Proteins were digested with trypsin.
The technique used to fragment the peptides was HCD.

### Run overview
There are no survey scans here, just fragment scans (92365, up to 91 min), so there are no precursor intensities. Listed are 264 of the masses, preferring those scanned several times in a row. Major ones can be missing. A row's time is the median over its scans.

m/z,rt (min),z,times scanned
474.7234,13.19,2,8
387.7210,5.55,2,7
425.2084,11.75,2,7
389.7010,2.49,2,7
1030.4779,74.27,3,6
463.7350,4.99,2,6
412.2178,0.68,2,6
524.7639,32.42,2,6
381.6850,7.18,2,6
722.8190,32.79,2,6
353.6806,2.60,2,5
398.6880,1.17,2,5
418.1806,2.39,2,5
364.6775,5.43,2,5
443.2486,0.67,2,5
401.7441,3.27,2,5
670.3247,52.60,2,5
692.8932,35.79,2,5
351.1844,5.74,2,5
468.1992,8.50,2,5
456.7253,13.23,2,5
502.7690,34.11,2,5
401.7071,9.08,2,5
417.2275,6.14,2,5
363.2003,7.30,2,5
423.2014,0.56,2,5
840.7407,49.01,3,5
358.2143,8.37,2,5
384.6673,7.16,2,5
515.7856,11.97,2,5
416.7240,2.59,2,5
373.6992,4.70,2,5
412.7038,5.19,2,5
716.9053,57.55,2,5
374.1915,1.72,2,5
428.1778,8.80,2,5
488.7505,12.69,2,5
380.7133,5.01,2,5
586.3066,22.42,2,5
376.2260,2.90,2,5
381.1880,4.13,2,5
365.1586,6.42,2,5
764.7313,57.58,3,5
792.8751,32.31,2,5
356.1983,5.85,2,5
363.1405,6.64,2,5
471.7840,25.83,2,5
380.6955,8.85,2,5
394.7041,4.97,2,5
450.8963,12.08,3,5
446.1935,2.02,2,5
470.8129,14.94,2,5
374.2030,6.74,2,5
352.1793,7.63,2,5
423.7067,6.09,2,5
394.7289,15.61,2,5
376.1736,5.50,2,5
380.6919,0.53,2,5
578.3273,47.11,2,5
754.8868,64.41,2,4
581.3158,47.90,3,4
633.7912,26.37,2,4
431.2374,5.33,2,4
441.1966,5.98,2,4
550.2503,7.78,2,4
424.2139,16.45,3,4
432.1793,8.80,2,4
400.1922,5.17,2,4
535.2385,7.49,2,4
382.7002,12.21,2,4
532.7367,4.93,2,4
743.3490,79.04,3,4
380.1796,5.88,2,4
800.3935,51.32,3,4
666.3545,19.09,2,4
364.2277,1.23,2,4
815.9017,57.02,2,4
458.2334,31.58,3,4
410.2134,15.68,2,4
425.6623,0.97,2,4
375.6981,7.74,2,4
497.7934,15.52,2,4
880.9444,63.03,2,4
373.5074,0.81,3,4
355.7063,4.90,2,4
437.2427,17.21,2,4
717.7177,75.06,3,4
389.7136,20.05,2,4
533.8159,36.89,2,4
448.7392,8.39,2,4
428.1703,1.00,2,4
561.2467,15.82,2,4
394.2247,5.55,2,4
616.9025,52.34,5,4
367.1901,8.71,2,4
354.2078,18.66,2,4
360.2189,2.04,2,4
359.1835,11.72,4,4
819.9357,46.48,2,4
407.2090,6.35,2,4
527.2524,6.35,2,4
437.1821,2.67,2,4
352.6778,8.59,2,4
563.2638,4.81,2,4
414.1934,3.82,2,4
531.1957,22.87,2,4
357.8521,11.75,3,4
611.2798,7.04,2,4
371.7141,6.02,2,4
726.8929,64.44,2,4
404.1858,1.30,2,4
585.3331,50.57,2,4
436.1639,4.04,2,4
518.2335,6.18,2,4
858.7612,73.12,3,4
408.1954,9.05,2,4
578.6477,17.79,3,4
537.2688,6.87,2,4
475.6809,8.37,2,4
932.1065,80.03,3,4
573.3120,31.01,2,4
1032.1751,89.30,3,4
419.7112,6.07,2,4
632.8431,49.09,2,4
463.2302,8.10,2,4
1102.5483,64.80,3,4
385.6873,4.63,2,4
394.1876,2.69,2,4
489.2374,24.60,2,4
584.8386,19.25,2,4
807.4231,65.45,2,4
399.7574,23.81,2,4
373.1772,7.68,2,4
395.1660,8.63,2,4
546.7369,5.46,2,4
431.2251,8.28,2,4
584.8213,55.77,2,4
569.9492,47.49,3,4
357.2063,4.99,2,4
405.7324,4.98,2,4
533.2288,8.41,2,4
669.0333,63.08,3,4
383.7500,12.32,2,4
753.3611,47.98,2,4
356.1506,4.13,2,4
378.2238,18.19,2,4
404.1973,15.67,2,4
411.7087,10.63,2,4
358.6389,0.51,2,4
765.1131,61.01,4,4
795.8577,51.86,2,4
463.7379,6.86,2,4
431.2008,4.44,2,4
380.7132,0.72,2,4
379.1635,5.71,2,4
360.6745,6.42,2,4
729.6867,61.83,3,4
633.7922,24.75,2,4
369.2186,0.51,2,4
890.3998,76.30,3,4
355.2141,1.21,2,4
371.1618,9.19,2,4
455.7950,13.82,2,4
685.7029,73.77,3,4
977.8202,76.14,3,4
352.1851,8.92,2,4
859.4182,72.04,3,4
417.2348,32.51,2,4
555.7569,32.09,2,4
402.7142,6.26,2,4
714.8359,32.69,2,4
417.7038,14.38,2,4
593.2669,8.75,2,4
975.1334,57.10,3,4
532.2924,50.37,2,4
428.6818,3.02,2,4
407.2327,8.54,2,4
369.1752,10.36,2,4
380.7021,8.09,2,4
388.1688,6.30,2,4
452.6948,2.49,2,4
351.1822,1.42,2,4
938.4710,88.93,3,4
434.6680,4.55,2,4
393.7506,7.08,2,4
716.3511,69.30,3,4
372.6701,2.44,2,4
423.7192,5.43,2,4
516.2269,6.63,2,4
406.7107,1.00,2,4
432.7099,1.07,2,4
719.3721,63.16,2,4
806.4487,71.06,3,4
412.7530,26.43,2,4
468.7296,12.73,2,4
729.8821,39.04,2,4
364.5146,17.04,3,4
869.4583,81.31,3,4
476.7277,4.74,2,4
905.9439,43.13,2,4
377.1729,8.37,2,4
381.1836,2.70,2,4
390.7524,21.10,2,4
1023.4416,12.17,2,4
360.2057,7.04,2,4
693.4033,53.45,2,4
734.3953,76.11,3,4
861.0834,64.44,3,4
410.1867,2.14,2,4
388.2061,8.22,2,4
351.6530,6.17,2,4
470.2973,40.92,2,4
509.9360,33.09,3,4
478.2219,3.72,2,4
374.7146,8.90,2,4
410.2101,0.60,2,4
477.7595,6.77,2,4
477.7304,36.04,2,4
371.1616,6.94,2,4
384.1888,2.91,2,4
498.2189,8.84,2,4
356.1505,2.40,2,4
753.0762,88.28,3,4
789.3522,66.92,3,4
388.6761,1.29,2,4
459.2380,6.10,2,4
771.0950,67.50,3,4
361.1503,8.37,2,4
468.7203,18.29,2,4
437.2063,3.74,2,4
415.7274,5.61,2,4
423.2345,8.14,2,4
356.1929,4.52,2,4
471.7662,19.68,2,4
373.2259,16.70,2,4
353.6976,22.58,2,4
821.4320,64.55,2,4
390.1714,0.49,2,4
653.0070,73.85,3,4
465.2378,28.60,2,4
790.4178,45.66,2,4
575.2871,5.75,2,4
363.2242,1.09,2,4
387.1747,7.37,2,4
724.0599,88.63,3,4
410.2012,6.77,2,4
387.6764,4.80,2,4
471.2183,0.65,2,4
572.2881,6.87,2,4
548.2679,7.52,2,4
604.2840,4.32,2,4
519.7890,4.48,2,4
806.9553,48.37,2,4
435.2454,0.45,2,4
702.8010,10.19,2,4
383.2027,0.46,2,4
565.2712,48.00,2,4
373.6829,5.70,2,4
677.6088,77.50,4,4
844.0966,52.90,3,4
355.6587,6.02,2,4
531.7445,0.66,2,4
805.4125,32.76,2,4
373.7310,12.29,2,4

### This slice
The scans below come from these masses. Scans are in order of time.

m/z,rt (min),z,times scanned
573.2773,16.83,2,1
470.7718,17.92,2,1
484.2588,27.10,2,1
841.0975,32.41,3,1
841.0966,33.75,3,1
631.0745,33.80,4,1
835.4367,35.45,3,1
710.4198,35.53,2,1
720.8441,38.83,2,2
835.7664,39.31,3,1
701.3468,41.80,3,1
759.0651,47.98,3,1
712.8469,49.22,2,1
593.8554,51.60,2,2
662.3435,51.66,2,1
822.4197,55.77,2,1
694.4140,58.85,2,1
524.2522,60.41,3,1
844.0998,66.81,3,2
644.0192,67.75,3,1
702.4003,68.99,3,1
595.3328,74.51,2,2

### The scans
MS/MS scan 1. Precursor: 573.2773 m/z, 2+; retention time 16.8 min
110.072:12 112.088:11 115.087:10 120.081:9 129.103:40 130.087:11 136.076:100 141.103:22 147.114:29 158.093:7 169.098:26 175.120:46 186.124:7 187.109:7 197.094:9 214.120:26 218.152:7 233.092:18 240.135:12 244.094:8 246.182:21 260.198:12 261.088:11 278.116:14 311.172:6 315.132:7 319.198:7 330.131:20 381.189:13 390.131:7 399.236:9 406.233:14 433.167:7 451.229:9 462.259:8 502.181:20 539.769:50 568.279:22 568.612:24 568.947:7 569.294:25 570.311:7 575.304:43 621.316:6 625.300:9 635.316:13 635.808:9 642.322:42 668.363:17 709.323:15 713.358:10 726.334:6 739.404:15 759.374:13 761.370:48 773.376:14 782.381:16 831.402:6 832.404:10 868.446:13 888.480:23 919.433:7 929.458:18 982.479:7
Shortlist:
1) YNEAVYSTAK, confident, 99%
Peak identities: 147.114 y1; 218.152 y2; 319.198 y3; 406.233 y4; 569.294 y5; 668.363 y6; 739.404 y7; 868.446 y8; 982.479 y9; 278.116 b2; 129.103 y1-H2O; 130.087 y1-NH3; 261.088 b2-NH3; 390.131 b3-NH3; 315.132 internal NEA; 136.076 imm. Y
Probable second peptide in the scan: RLEQDAAAREEFER, 3+, precursor 573.95. Ions: 175.120 y1; 399.236 b3; 642.322 b5; 709.323 y5; 713.358 b6

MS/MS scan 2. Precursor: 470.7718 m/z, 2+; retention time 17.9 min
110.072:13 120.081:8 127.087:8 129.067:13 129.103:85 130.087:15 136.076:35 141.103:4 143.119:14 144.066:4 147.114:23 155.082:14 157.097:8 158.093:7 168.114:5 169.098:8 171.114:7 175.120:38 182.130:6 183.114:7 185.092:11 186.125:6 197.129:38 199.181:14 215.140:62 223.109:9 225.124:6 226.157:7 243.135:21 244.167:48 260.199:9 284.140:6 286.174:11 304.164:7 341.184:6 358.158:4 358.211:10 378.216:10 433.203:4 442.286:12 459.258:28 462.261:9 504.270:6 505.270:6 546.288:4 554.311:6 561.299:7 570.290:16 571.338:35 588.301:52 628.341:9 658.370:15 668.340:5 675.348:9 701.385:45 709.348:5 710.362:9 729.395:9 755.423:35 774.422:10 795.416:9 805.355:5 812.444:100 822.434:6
Shortlist:
1) KGPSPWLR, confident, 99%
Peak identities: 175.120 y1; 571.338 y4; 286.174 y4^2+; 658.370 y5; 755.423 y6; 378.216 y6^2+; 812.444 y7; 186.125 b2; 158.093 y1-NH3; 554.311 y4-NH3; 795.416 y7-NH3; 168.114 b2-H2O; 169.098 b2-NH3; 462.261 precursor-NH3^2+

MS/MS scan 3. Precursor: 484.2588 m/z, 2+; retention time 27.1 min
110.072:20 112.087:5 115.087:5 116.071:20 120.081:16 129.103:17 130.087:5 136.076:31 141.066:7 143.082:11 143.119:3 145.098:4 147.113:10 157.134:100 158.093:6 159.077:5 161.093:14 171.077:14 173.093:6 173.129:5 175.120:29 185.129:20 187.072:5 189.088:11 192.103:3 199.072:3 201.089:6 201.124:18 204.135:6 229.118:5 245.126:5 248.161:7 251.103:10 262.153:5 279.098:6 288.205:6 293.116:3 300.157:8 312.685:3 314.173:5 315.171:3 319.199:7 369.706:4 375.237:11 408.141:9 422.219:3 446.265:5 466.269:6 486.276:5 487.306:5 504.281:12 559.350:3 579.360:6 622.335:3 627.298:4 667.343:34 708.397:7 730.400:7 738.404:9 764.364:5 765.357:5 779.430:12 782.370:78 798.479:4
Shortlist:
1) STAELFATK, confident, 99%
Peak identities: 147.113 y1; 248.161 y2; 319.199 y3; 466.269 y4; 708.397 y6; 779.430 y7; 189.088 b2; 129.103 y1-H2O; 130.087 y1-NH3; 171.077 b2-H2O; 161.093 a2; 120.081 imm. F

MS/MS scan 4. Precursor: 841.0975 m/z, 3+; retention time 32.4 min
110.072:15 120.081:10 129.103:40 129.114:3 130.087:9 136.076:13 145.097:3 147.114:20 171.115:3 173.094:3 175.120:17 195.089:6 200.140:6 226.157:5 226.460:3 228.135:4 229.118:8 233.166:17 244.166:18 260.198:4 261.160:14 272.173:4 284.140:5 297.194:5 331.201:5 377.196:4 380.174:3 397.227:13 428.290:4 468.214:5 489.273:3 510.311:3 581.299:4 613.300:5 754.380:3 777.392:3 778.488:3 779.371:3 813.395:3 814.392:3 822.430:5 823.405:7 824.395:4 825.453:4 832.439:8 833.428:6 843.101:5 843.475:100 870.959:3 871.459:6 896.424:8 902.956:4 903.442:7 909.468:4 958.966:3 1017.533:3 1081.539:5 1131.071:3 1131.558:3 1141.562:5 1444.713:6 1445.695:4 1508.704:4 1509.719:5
Shortlist:
1) FIVEVEPAKPSQN(+0.98)GKPSM(+15.99)GAVYR, leaning, 70%
Peak identities: 175.120 y1; 896.424 y8; 1081.539 y10; 1508.704 y14; 902.956 y17^2+; 1131.071 y21^2+; 754.380 y21^3+; 261.160 b2; 489.273 b4; 1444.713 y14-CH4SO; 870.959 y17-CH4SO^2+; 958.966 y18-NH3^2+; 233.166 a2; 120.081 imm. F; 129.114 imm. R; 136.076 imm. Y; 871.459 y17-CH4SO^2+ isotope; 1509.719 y14 isotope

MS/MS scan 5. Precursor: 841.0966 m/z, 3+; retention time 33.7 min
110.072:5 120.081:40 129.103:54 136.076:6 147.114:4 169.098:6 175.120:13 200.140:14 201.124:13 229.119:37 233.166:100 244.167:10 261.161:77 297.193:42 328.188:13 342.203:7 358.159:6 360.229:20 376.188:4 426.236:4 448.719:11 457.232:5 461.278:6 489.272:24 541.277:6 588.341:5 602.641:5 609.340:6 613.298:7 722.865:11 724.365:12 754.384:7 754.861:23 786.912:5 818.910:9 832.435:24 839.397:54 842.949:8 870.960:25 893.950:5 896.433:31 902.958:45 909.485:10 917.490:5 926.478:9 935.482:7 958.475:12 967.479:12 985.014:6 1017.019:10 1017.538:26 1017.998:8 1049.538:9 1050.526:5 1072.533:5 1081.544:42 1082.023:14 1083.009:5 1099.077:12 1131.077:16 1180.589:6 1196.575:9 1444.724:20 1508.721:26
Shortlist:
1) FIVEVEPAKPSQN(+0.98)GKPSM(+15.99)GAVYR, fairly confident, 95%
Peak identities: 175.120 y1; 896.433 y8; 448.719 y8^2+; 1081.544 y10; 541.277 y10^2+; 1196.575 y11; 1508.721 y14; 754.861 y14^2+; 818.910 y15^2+; 902.958 y17^2+; 967.479 y18^2+; 1017.019 y19^2+; 1131.077 y21^2+; 754.384 y21^3+; 261.161 b2; 360.229 b3; 489.272 b4; 588.341 b5; 832.435 y8-CH4SO; 1444.724 y14-CH4SO; 722.865 y14-CH4SO^2+; 786.912 y15-CH4SO^2+; 870.960 y17-CH4SO^2+; 893.950 y17-H2O^2+; 935.482 y18-CH4SO^2+; 958.475 y18-H2O^2+; 985.014 y19-CH4SO^2+; 1072.533 y20-H2O^2+; 1099.077 y21-CH4SO^2+; 233.166 a2; 461.278 a4; 169.098 internal PA; 200.140 internal AK; 201.124 internal VE-CO; 229.119 internal VE; 297.193 internal PAK; 328.188 internal VEV; 342.203 internal IVE; 426.236 internal EPAK; 457.232 internal VEVE; 609.340 internal PAKPSQ; 613.298 internal PSQN(+0.98)GK; 120.081 imm. F; 136.076 imm. Y

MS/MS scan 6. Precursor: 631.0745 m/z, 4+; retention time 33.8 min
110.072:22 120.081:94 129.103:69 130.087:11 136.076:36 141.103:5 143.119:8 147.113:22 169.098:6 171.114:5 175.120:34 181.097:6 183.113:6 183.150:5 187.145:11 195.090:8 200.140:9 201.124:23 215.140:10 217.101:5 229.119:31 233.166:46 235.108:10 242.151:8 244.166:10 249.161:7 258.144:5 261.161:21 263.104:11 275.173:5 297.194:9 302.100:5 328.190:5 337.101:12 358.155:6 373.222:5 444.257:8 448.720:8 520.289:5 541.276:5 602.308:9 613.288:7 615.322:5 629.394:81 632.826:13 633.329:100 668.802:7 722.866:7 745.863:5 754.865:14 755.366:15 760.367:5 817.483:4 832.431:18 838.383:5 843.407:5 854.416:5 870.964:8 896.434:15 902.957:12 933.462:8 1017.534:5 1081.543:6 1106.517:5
Same neutral mass as scan 5, at another charge and at about the same time. The peaks in common include scan 5's b2, y1, y8, y8^2+, y10, y10^2+, y14^2+ and y17^2+.
Shortlist:
1) FIVEVEPAKPSQN(+0.98)GKPSM(+15.99)GAVYR, leaning, 75%
Peak identities: 175.120 y1; 896.434 y8; 448.720 y8^2+; 1081.543 y10; 541.276 y10^2+; 754.865 y14^2+; 902.957 y17^2+; 602.308 y17^3+; 261.161 b2; 832.431 y8-CH4SO; 722.866 y14-CH4SO^2+; 745.863 y14-H2O^2+; 870.964 y17-CH4SO^2+; 233.166 a2; 297.194 internal PAK; 328.190 internal VEV; 120.081 imm. F; 136.076 imm. Y; 755.366 y14^2+ isotope

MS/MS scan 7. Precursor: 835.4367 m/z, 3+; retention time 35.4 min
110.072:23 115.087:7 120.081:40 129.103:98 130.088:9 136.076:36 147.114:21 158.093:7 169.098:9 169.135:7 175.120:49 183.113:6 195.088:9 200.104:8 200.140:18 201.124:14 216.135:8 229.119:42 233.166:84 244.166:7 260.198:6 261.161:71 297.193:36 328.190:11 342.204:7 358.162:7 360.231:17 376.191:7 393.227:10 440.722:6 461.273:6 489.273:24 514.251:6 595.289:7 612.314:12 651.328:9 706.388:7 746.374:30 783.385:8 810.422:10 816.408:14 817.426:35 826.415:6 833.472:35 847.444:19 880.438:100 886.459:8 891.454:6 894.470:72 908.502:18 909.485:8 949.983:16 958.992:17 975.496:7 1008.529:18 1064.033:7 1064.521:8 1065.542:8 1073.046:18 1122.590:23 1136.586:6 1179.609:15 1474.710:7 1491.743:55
Relative to scan 5, this peptide measures about 16.98 Da lighter. The peaks in common include scan 5's b2, b3, b4 and y1. Moved by the same mass, divided by the ion's charge: scan 5's y11 to 1179.609, y14 to 1491.743, y14^2+ to 746.374, y15^2+ to 810.422, y17^2+ to 894.470.
Shortlist:
1) FIVEVEPAKPSQNGKPSMGAVYR, confident, 99%
Peak identities: 175.120 y1; 783.385 y7; 880.438 y8; 440.722 y8^2+; 1008.529 y9; 1179.609 y11; 1491.743 y14; 746.374 y14^2+; 810.422 y15^2+; 894.470 y17^2+; 958.992 y18^2+; 1073.046 y20^2+; 1122.590 y21^2+; 261.161 b2; 360.231 b3; 489.273 b4; 158.093 y1-NH3; 1474.710 y14-NH3; 949.983 y18-H2O^2+; 1064.033 y20-H2O^2+; 233.166 a2; 169.098 internal PA; 200.140 internal AK; 201.124 internal VE-CO; 229.119 internal VE; 297.193 internal PAK; 328.190 internal VEV; 342.204 internal IVE; 358.162 internal EVE; 612.314 internal PSQNGK; 120.081 imm. F; 136.076 imm. Y

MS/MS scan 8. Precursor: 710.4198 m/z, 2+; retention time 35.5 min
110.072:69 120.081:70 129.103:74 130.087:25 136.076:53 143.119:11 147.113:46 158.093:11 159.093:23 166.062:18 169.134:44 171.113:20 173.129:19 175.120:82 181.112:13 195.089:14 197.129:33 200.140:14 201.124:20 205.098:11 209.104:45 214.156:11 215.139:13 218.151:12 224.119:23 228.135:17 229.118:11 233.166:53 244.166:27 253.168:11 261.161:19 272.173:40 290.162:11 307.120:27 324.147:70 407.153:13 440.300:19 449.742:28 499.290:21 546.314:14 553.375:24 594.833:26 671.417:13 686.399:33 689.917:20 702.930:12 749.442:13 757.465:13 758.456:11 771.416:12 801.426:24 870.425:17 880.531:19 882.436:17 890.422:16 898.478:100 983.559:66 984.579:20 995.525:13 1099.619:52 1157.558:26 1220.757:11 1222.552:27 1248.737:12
Shortlist:
1) HAVQLLSPASVVAK, fairly confident, 90%
Peak identities: 147.113 y1; 218.151 y2; 671.417 y7; 209.104 b2; 129.103 y1-H2O; 130.087 y1-NH3; 200.140 y2-H2O; 201.124 y2-NH3; 290.162 b3-H2O; 110.072 imm. H

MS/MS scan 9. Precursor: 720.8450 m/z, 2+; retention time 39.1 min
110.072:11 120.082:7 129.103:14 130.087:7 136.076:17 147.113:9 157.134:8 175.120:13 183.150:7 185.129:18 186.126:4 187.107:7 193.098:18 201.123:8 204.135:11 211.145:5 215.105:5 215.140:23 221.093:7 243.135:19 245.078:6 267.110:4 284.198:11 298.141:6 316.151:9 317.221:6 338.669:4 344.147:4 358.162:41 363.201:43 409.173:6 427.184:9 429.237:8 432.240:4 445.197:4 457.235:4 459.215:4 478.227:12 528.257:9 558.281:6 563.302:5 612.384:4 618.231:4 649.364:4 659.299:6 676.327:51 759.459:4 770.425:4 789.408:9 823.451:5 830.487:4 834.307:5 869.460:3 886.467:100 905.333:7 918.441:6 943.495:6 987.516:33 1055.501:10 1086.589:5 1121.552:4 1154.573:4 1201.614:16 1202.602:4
Shortlist:
1) EGTGSDAFILM(+15.99)QR, tentative, 45%
2) IEDDYVMGEALGK at M+1, doubtful, 5%
The evidence is split between these peptides.
Peak identities, taking the likeliest candidate: 175.120 y1; 563.302 y4; 823.451 y6; 618.231 b7; 612.384 y5-CH4SO; 830.487 y7-CH4SO; 120.082 imm. F

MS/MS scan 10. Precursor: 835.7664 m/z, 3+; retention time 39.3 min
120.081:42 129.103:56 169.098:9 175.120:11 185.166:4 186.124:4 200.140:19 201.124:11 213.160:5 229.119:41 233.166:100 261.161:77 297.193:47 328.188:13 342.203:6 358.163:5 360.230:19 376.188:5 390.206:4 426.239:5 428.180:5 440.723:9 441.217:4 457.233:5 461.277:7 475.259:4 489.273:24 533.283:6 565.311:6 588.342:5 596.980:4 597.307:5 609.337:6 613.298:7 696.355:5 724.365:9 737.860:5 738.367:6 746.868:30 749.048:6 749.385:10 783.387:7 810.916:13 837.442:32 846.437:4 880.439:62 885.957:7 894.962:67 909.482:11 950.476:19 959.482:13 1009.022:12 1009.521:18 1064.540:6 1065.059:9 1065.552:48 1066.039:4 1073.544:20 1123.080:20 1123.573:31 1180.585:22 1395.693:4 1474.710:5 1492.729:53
Compared with scan 7, the neutral mass is about 0.99 Da heavier. The peaks in common include that scan's b2, b3, b4, y1, y7, y8 and y8^2+. Moved by the same mass, divided by the ion's charge: scan 7's y11 to 1180.585, y14 to 1492.729, y14^2+ to 746.868, y15^2+ to 810.916, y17^2+ to 894.962.
Shortlist:
1) FIVEVEPAKPSQN(+0.98)GKPSMGAVYR, confident, 99%
Peak identities: 175.120 y1; 565.311 y5; 696.355 y6; 783.387 y7; 880.439 y8; 440.723 y8^2+; 1065.552 y10; 533.283 y10^2+; 1180.585 y11; 1492.729 y14; 746.868 y14^2+; 810.916 y15^2+; 846.437 y16^2+; 894.962 y17^2+; 959.482 y18^2+; 1009.022 y19^2+; 1073.544 y20^2+; 1123.080 y21^2+; 749.048 y21^3+; 261.161 b2; 360.230 b3; 489.273 b4; 588.342 b5; 749.385 b14^2+; 1474.710 y14-H2O; 737.860 y14-H2O^2+; 885.957 y17-H2O^2+; 950.476 y18-H2O^2+; 1064.540 y20-H2O^2+; 233.166 a2; 461.277 a4; 169.098 internal PA; 185.166 internal IV-CO; 186.124 internal GK; 200.140 internal AK; 201.124 internal VE-CO; 213.160 internal IV; 229.119 internal VE; 297.193 internal PAK; 328.188 internal VEV; 342.203 internal IVE; 358.163 internal EVE; 426.239 internal EPAK; 428.180 internal PSQN(+0.98); 457.233 internal VEVE; 609.337 internal PAKPSQ; 613.298 internal PSQN(+0.98)GK; 120.081 imm. F; 738.367 y14-H2O^2+ isotope; 1009.521 y19^2+ isotope; 1123.573 y21^2+ isotope

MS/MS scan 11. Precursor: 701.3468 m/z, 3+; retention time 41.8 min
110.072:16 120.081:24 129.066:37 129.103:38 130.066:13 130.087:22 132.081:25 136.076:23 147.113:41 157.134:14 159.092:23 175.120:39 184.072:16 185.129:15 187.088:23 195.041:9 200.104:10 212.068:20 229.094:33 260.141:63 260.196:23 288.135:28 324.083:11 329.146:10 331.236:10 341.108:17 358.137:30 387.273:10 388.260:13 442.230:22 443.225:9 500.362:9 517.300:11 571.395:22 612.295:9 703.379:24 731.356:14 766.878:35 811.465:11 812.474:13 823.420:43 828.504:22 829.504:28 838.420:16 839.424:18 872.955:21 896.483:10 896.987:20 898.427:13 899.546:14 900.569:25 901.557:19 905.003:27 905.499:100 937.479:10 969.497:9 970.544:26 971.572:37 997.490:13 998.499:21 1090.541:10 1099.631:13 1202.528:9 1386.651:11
Shortlist:
1) NNEVLAEEITERDEEALK, confident, 99%
Peak identities: 147.113 y1; 260.196 y2; 331.236 y3; 1090.541 y9; 731.356 y12^2+; 766.878 y13^2+; 823.420 y14^2+; 872.955 y15^2+; 937.479 y16^2+; 229.094 b2; 358.137 b3; 129.103 y1-H2O; 130.087 y1-NH3; 212.068 b2-NH3; 341.108 b3-NH3

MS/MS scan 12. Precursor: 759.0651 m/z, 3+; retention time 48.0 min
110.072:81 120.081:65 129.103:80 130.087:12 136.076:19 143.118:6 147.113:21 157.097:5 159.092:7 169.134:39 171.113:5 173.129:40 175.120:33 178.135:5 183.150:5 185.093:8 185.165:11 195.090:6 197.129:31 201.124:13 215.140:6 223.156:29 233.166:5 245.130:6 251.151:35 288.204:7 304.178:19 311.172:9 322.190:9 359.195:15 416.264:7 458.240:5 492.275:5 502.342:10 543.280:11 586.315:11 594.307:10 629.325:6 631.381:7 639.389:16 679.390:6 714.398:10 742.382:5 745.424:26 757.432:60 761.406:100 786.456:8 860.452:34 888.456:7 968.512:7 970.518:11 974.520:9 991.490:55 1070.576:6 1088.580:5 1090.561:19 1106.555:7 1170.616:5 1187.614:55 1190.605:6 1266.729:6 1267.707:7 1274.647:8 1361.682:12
Shortlist:
1) SIKPVNFQSSPVMDNETILR, confident, 99%
Peak identities: 175.120 y1; 288.204 y2; 502.342 y4; 631.381 y5; 745.424 y6; 860.452 y7; 991.490 y8; 1090.561 y9; 1187.614 y10; 594.307 y10^2+; 1274.647 y11; 1361.682 y12; 201.124 b2; 639.389 b6; 786.456 b7; 1088.580 b10; 492.275 b9-H2O^2+; 1070.576 b10-H2O; 173.129 a2; 311.172 internal PVN; 458.240 internal PVNF; 120.081 imm. F

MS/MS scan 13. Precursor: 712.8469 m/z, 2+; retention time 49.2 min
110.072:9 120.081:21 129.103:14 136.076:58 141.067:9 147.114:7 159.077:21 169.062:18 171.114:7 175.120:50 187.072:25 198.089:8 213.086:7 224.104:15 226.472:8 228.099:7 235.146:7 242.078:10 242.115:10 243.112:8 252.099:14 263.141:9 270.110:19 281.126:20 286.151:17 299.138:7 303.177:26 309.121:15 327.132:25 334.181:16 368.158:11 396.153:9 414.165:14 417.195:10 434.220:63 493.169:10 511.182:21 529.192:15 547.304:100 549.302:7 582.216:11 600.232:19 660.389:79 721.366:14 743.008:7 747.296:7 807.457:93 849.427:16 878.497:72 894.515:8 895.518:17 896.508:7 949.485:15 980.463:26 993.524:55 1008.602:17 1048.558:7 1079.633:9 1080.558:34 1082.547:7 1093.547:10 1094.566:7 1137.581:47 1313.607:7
Shortlist:
1) EGTGSDAFILMQR, confident, 99%
Peak identities: 175.120 y1; 303.177 y2; 434.220 y3; 547.304 y4; 660.389 y5; 807.457 y6; 878.497 y7; 993.524 y8; 1080.558 y9; 1137.581 y10; 187.072 b2; 286.151 y2-NH3; 417.195 y3-NH3; 169.062 b2-H2O; 270.110 b3-H2O; 327.132 b4-H2O; 414.165 b5-H2O; 529.192 b6-H2O; 600.232 b7-H2O; 747.296 b8-H2O; 159.077 a2; 120.081 imm. F

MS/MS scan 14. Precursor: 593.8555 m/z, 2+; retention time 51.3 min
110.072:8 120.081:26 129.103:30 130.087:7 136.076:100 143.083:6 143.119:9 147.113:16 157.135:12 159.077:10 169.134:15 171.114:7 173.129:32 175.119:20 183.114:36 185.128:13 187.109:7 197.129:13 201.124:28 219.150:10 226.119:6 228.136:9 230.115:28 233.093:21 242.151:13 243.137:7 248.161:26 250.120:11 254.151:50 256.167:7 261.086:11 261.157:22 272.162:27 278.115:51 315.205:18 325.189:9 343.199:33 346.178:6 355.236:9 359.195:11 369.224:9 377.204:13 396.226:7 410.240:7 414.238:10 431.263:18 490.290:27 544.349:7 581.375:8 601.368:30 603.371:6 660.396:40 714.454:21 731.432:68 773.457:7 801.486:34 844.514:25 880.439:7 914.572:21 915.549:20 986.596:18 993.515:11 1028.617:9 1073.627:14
Shortlist:
1) LSAAIAGILETK, confident, 99%
Peak identities: 147.113 y1; 248.161 y2; 377.204 y3; 490.290 y4; 603.371 y5; 660.396 y6; 731.432 y7; 844.514 y8; 915.549 y9; 986.596 y10; 1073.627 y11; 201.124 b2; 272.162 b3; 343.199 b4; 129.103 y1-H2O; 130.087 y1-NH3; 359.195 y3-H2O; 183.114 b2-H2O; 254.151 b3-H2O; 325.189 b4-H2O; 173.129 a2; 315.205 a4; 143.083 internal AA; 143.119 internal GI-CO; 157.135 internal AI-CO; 159.077 internal SA; 171.114 internal GI; 185.128 internal AI; 230.115 internal SAA; 242.151 internal IAG; 243.137 internal LE; 256.167 internal AAI; 355.236 internal IAGI

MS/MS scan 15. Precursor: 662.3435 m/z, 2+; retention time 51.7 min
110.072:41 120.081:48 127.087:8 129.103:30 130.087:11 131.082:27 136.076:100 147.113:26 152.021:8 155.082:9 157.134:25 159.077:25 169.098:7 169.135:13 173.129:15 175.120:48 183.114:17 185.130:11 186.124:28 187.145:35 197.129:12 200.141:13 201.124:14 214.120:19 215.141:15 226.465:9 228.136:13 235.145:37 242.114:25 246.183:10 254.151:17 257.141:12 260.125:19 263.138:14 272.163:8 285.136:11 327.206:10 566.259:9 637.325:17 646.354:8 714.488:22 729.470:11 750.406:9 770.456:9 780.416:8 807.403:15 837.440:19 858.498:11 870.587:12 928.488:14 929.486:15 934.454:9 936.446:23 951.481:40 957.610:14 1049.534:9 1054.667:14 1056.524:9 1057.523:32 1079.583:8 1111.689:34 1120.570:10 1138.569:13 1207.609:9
Shortlist:
1) SATINSIFDEVK, confident, 99%
Peak identities: 147.113 y1; 246.183 y2; 637.325 y5; 750.406 y6; 837.440 y7; 951.481 y8; 159.077 b2; 260.125 b3; 129.103 y1-H2O; 130.087 y1-NH3; 934.454 y8-NH3; 242.114 b3-H2O; 131.082 a2; 120.081 imm. F

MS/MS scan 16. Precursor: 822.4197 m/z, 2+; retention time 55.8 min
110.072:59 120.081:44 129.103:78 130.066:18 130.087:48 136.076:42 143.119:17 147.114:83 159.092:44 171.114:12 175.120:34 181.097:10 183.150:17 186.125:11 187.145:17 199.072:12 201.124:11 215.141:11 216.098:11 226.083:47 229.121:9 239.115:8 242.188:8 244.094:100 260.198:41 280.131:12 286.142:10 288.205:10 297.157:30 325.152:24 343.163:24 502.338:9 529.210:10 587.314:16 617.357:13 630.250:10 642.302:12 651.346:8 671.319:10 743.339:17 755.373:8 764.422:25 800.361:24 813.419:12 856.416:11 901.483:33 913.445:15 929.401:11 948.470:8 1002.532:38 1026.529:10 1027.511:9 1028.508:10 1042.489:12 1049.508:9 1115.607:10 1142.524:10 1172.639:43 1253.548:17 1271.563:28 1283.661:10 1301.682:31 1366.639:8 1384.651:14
Shortlist:
1) ENVEGLTHFDEILK, confident, 99%
Peak identities: 147.114 y1; 260.198 y2; 617.357 y5; 764.422 y6; 901.483 y7; 1002.532 y8; 1115.607 y9; 1172.639 y10; 1301.682 y11; 651.346 y11^2+; 244.094 b2; 343.163 b3; 1142.524 b10; 1271.563 b11; 1384.651 b12; 129.103 y1-H2O; 130.087 y1-NH3; 242.188 y2-H2O; 1283.661 y11-H2O; 226.083 b2-H2O; 325.152 b3-H2O; 1253.548 b11-H2O; 1366.639 b12-H2O; 216.098 a2; 813.419 precursor-H2O^2+; 143.119 internal GL-CO; 171.114 internal GL; 187.145 internal LT-CO; 201.124 internal VE-CO; 215.141 internal LT; 229.121 internal VE; 239.115 internal TH; 286.142 internal VEG; 529.210 internal HFDE; 110.072 imm. H; 120.081 imm. F

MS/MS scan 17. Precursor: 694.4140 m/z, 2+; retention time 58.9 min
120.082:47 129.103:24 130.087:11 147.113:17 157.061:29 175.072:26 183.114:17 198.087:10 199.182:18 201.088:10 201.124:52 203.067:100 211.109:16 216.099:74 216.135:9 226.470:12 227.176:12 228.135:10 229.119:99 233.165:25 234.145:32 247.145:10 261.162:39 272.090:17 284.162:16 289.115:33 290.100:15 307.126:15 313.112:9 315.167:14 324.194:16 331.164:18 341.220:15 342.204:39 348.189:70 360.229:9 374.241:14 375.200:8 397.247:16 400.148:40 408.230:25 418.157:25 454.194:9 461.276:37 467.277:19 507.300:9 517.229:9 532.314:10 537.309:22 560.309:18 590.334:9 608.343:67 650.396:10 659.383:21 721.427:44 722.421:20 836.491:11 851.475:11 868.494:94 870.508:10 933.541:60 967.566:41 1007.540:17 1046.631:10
Shortlist:
1) EVILPSVIYVQK, confident, 99%
Peak identities: 147.113 y1; 374.241 y3; 537.309 y4; 650.396 y5; 836.491 y7; 933.541 y8; 467.277 y8^2+; 1046.631 y9; 229.119 b2; 342.204 b3; 129.103 y1-H2O; 130.087 y1-NH3; 211.109 b2-H2O; 324.194 b3-H2O; 201.124 a2; 284.162 internal PSV; 397.247 internal LPSV; 560.309 internal PSVIY; 659.383 internal PSVIYV
Probable second peptide in the scan: SDSQVFLFLNSK, 2+, precursor 692.86. Ions: 203.067 b2; 234.145 y2; 290.100 b3; 348.189 y3; 418.157 b4; 461.276 y4; 517.229 b5; 608.343 y5; 721.427 y6; 868.494 y7; 967.566 y8

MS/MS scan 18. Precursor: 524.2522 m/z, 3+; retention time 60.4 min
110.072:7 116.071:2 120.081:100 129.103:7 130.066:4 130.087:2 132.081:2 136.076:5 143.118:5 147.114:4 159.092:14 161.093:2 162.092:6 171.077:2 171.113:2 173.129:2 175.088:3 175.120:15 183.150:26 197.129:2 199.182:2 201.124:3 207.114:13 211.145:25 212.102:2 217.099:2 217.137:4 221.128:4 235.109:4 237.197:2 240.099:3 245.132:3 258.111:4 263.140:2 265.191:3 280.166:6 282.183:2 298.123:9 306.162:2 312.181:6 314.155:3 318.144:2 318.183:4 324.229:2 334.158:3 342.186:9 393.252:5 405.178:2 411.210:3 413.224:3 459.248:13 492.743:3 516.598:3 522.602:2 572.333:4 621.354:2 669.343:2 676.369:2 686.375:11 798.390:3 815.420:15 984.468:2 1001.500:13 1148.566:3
Shortlist:
1) FSSTFWENIFHR, confident, 99%
Peak identities: 175.120 y1; 312.181 y2; 459.248 y3; 572.333 y4; 686.375 y5; 815.420 y6; 1001.500 y7; 1148.566 y8; 235.109 b2; 669.343 y5-NH3; 798.390 y6-NH3; 984.468 y7-NH3; 492.743 y7-NH3^2+; 217.099 b2-H2O; 405.178 b4-H2O; 207.114 a2; 306.162 internal FW-CO; 334.158 internal FW; 110.072 imm. H; 120.081 imm. F; 159.092 imm. W

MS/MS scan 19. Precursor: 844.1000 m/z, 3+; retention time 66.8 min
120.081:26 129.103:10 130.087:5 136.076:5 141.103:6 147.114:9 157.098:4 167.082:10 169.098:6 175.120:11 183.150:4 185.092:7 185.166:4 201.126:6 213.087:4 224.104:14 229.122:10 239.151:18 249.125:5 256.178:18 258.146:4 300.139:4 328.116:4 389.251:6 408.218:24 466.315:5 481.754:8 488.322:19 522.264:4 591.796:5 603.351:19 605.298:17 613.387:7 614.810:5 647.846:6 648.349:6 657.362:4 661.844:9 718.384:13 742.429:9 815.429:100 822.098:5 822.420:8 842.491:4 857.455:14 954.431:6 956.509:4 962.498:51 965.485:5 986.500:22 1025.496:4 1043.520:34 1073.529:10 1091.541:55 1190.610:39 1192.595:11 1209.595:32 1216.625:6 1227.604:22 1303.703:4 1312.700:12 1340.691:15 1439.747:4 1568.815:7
Shortlist:
1) VRPLFEDEGPSIVEFPDDVTLR, confident, 99%
Peak identities: 175.120 y1; 389.251 y3; 488.322 y4; 603.351 y5; 718.384 y6; 815.429 y7; 408.218 y7^2+; 962.498 y8; 481.754 y8^2+; 1091.541 y9; 1190.610 y10; 1303.703 y11; 256.178 b2; 466.315 b4; 613.387 b5; 742.429 b6; 857.455 b7; 986.500 b8; 1043.520 b9; 522.264 b9^2+; 1227.604 b11; 1340.691 b12; 1439.747 b13; 1568.815 b14; 1073.529 y9-H2O; 239.151 b2-NH3; 1209.595 b11-H2O; 605.298 b11-H2O^2+; 661.844 b12-H2O^2+; 1312.700 a12; 157.098 internal PS-CO; 167.082 internal PS-H2O; 185.092 internal PS; 201.126 internal SI; 213.087 internal PD; 328.116 internal PDD; 120.081 imm. F

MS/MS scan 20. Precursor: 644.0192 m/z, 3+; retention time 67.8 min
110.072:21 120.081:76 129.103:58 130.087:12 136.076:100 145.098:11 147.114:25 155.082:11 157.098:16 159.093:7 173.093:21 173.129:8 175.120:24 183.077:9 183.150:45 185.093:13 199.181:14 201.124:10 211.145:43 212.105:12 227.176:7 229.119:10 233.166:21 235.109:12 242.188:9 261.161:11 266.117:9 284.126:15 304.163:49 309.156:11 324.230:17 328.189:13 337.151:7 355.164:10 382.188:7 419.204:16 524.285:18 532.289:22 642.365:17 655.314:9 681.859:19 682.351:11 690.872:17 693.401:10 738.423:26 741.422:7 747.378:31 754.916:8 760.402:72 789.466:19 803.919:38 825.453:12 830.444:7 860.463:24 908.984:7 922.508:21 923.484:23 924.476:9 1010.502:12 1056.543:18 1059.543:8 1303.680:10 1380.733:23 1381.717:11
Shortlist:
1) IPLLMSLDIYVPRDER, confident, 99%
Peak identities: 175.120 y1; 304.163 y2; 524.285 y8^2+; 681.859 y11^2+; 747.378 y12^2+; 803.919 y13^2+; 860.463 y14^2+; 908.984 y15^2+; 211.145 b2; 324.230 b3; 655.314 y5-NH3; 183.150 a2; 136.076 imm. Y

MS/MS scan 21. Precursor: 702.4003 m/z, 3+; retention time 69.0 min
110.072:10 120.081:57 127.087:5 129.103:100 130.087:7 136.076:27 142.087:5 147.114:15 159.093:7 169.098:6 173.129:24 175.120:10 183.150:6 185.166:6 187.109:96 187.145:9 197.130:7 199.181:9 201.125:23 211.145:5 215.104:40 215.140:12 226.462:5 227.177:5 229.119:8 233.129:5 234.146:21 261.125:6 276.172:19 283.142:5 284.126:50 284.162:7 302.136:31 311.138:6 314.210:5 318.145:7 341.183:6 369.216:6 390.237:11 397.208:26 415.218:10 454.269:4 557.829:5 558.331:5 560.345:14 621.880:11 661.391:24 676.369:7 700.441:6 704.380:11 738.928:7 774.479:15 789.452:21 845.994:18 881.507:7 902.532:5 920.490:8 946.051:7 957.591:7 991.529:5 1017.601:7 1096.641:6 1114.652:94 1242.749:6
Shortlist:
1) DVSLLTSFKPGSVITGLGVSK, confident, 99%
Peak identities: 147.114 y1; 234.146 y2; 390.237 y4; 560.345 y6; 661.391 y7; 774.479 y8; 1017.601 y11; 1114.652 y12; 557.829 y12^2+; 1242.749 y13; 621.880 y13^2+; 738.928 y15^2+; 789.452 y16^2+; 845.994 y17^2+; 902.532 y18^2+; 946.051 y19^2+; 215.104 b2; 302.136 b3; 415.218 b4; 129.103 y1-H2O; 130.087 y1-NH3; 1096.641 y12-H2O; 284.126 b3-H2O; 397.208 b4-H2O; 187.109 a2; 173.129 internal SL-CO; 187.145 internal LT-CO; 197.130 internal LT-H2O; 199.181 internal LL-CO; 201.125 internal SL; 215.140 internal LT; 227.177 internal LL; 276.172 internal FK; 314.210 internal SLL; 341.183 internal PGSV; 454.269 internal PGSVI; 120.081 imm. F; 558.331 y12^2+ isotope

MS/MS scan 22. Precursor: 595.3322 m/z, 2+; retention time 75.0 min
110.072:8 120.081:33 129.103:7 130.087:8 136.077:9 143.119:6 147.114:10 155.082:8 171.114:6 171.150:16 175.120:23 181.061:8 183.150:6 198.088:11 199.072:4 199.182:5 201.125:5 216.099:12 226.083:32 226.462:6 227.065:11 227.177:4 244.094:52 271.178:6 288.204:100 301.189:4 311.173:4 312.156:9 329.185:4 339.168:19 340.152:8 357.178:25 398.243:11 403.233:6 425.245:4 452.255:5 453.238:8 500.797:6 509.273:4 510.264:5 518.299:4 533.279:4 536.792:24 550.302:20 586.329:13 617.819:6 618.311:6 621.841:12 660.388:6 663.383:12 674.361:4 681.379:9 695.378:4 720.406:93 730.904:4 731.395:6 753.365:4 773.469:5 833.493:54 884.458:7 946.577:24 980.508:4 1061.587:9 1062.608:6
Shortlist:
1) QDILGIFDLR, confident, 99%
Peak identities: 175.120 y1; 288.204 y2; 403.233 y3; 550.302 y4; 663.383 y5; 720.406 y6; 833.493 y7; 946.577 y8; 244.094 b2; 357.178 b3; 271.178 y2-NH3; 533.279 y4-NH3; 226.083 b2-H2O; 227.065 b2-NH3; 339.168 b3-H2O; 340.152 b3-NH3; 452.255 b4-H2O; 453.238 b4-NH3; 509.273 b5-H2O; 884.458 b8-H2O; 216.099 a2; 329.185 a3; 586.329 precursor-H2O^2+; 143.119 internal LG-CO; 171.114 internal LG; 199.182 internal IL-CO; 227.177 internal IL; 120.081 imm. F

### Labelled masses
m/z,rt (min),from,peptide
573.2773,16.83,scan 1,YNEAVYSTAK
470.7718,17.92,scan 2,KGPSPWLR
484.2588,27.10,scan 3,STAELFATK
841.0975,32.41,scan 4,FIVEVEPAKPSQN(+0.98)GKPSM(+15.99)GAVYR (uncertain)
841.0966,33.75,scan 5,FIVEVEPAKPSQN(+0.98)GKPSM(+15.99)GAVYR
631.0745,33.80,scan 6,FIVEVEPAKPSQN(+0.98)GKPSM(+15.99)GAVYR (uncertain)
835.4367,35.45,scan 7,FIVEVEPAKPSQNGKPSMGAVYR
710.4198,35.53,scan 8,HAVQLLSPASVVAK
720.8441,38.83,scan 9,EGTGSDAFILM(+15.99)QR (only a guess)
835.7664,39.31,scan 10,FIVEVEPAKPSQN(+0.98)GKPSMGAVYR
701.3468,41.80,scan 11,NNEVLAEEITERDEEALK
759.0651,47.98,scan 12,SIKPVNFQSSPVMDNETILR
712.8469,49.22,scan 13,EGTGSDAFILMQR
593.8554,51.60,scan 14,LSAAIAGILETK
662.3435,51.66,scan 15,SATINSIFDEVK
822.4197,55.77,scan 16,ENVEGLTHFDEILK
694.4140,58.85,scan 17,EVILPSVIYVQK
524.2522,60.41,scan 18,FSSTFWENIFHR
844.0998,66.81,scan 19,VRPLFEDEGPSIVEFPDDVTLR
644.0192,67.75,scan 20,IPLLMSLDIYVPRDER
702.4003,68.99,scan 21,DVSLLTSFKPGSVITGLGVSK
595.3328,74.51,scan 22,QDILGIFDLR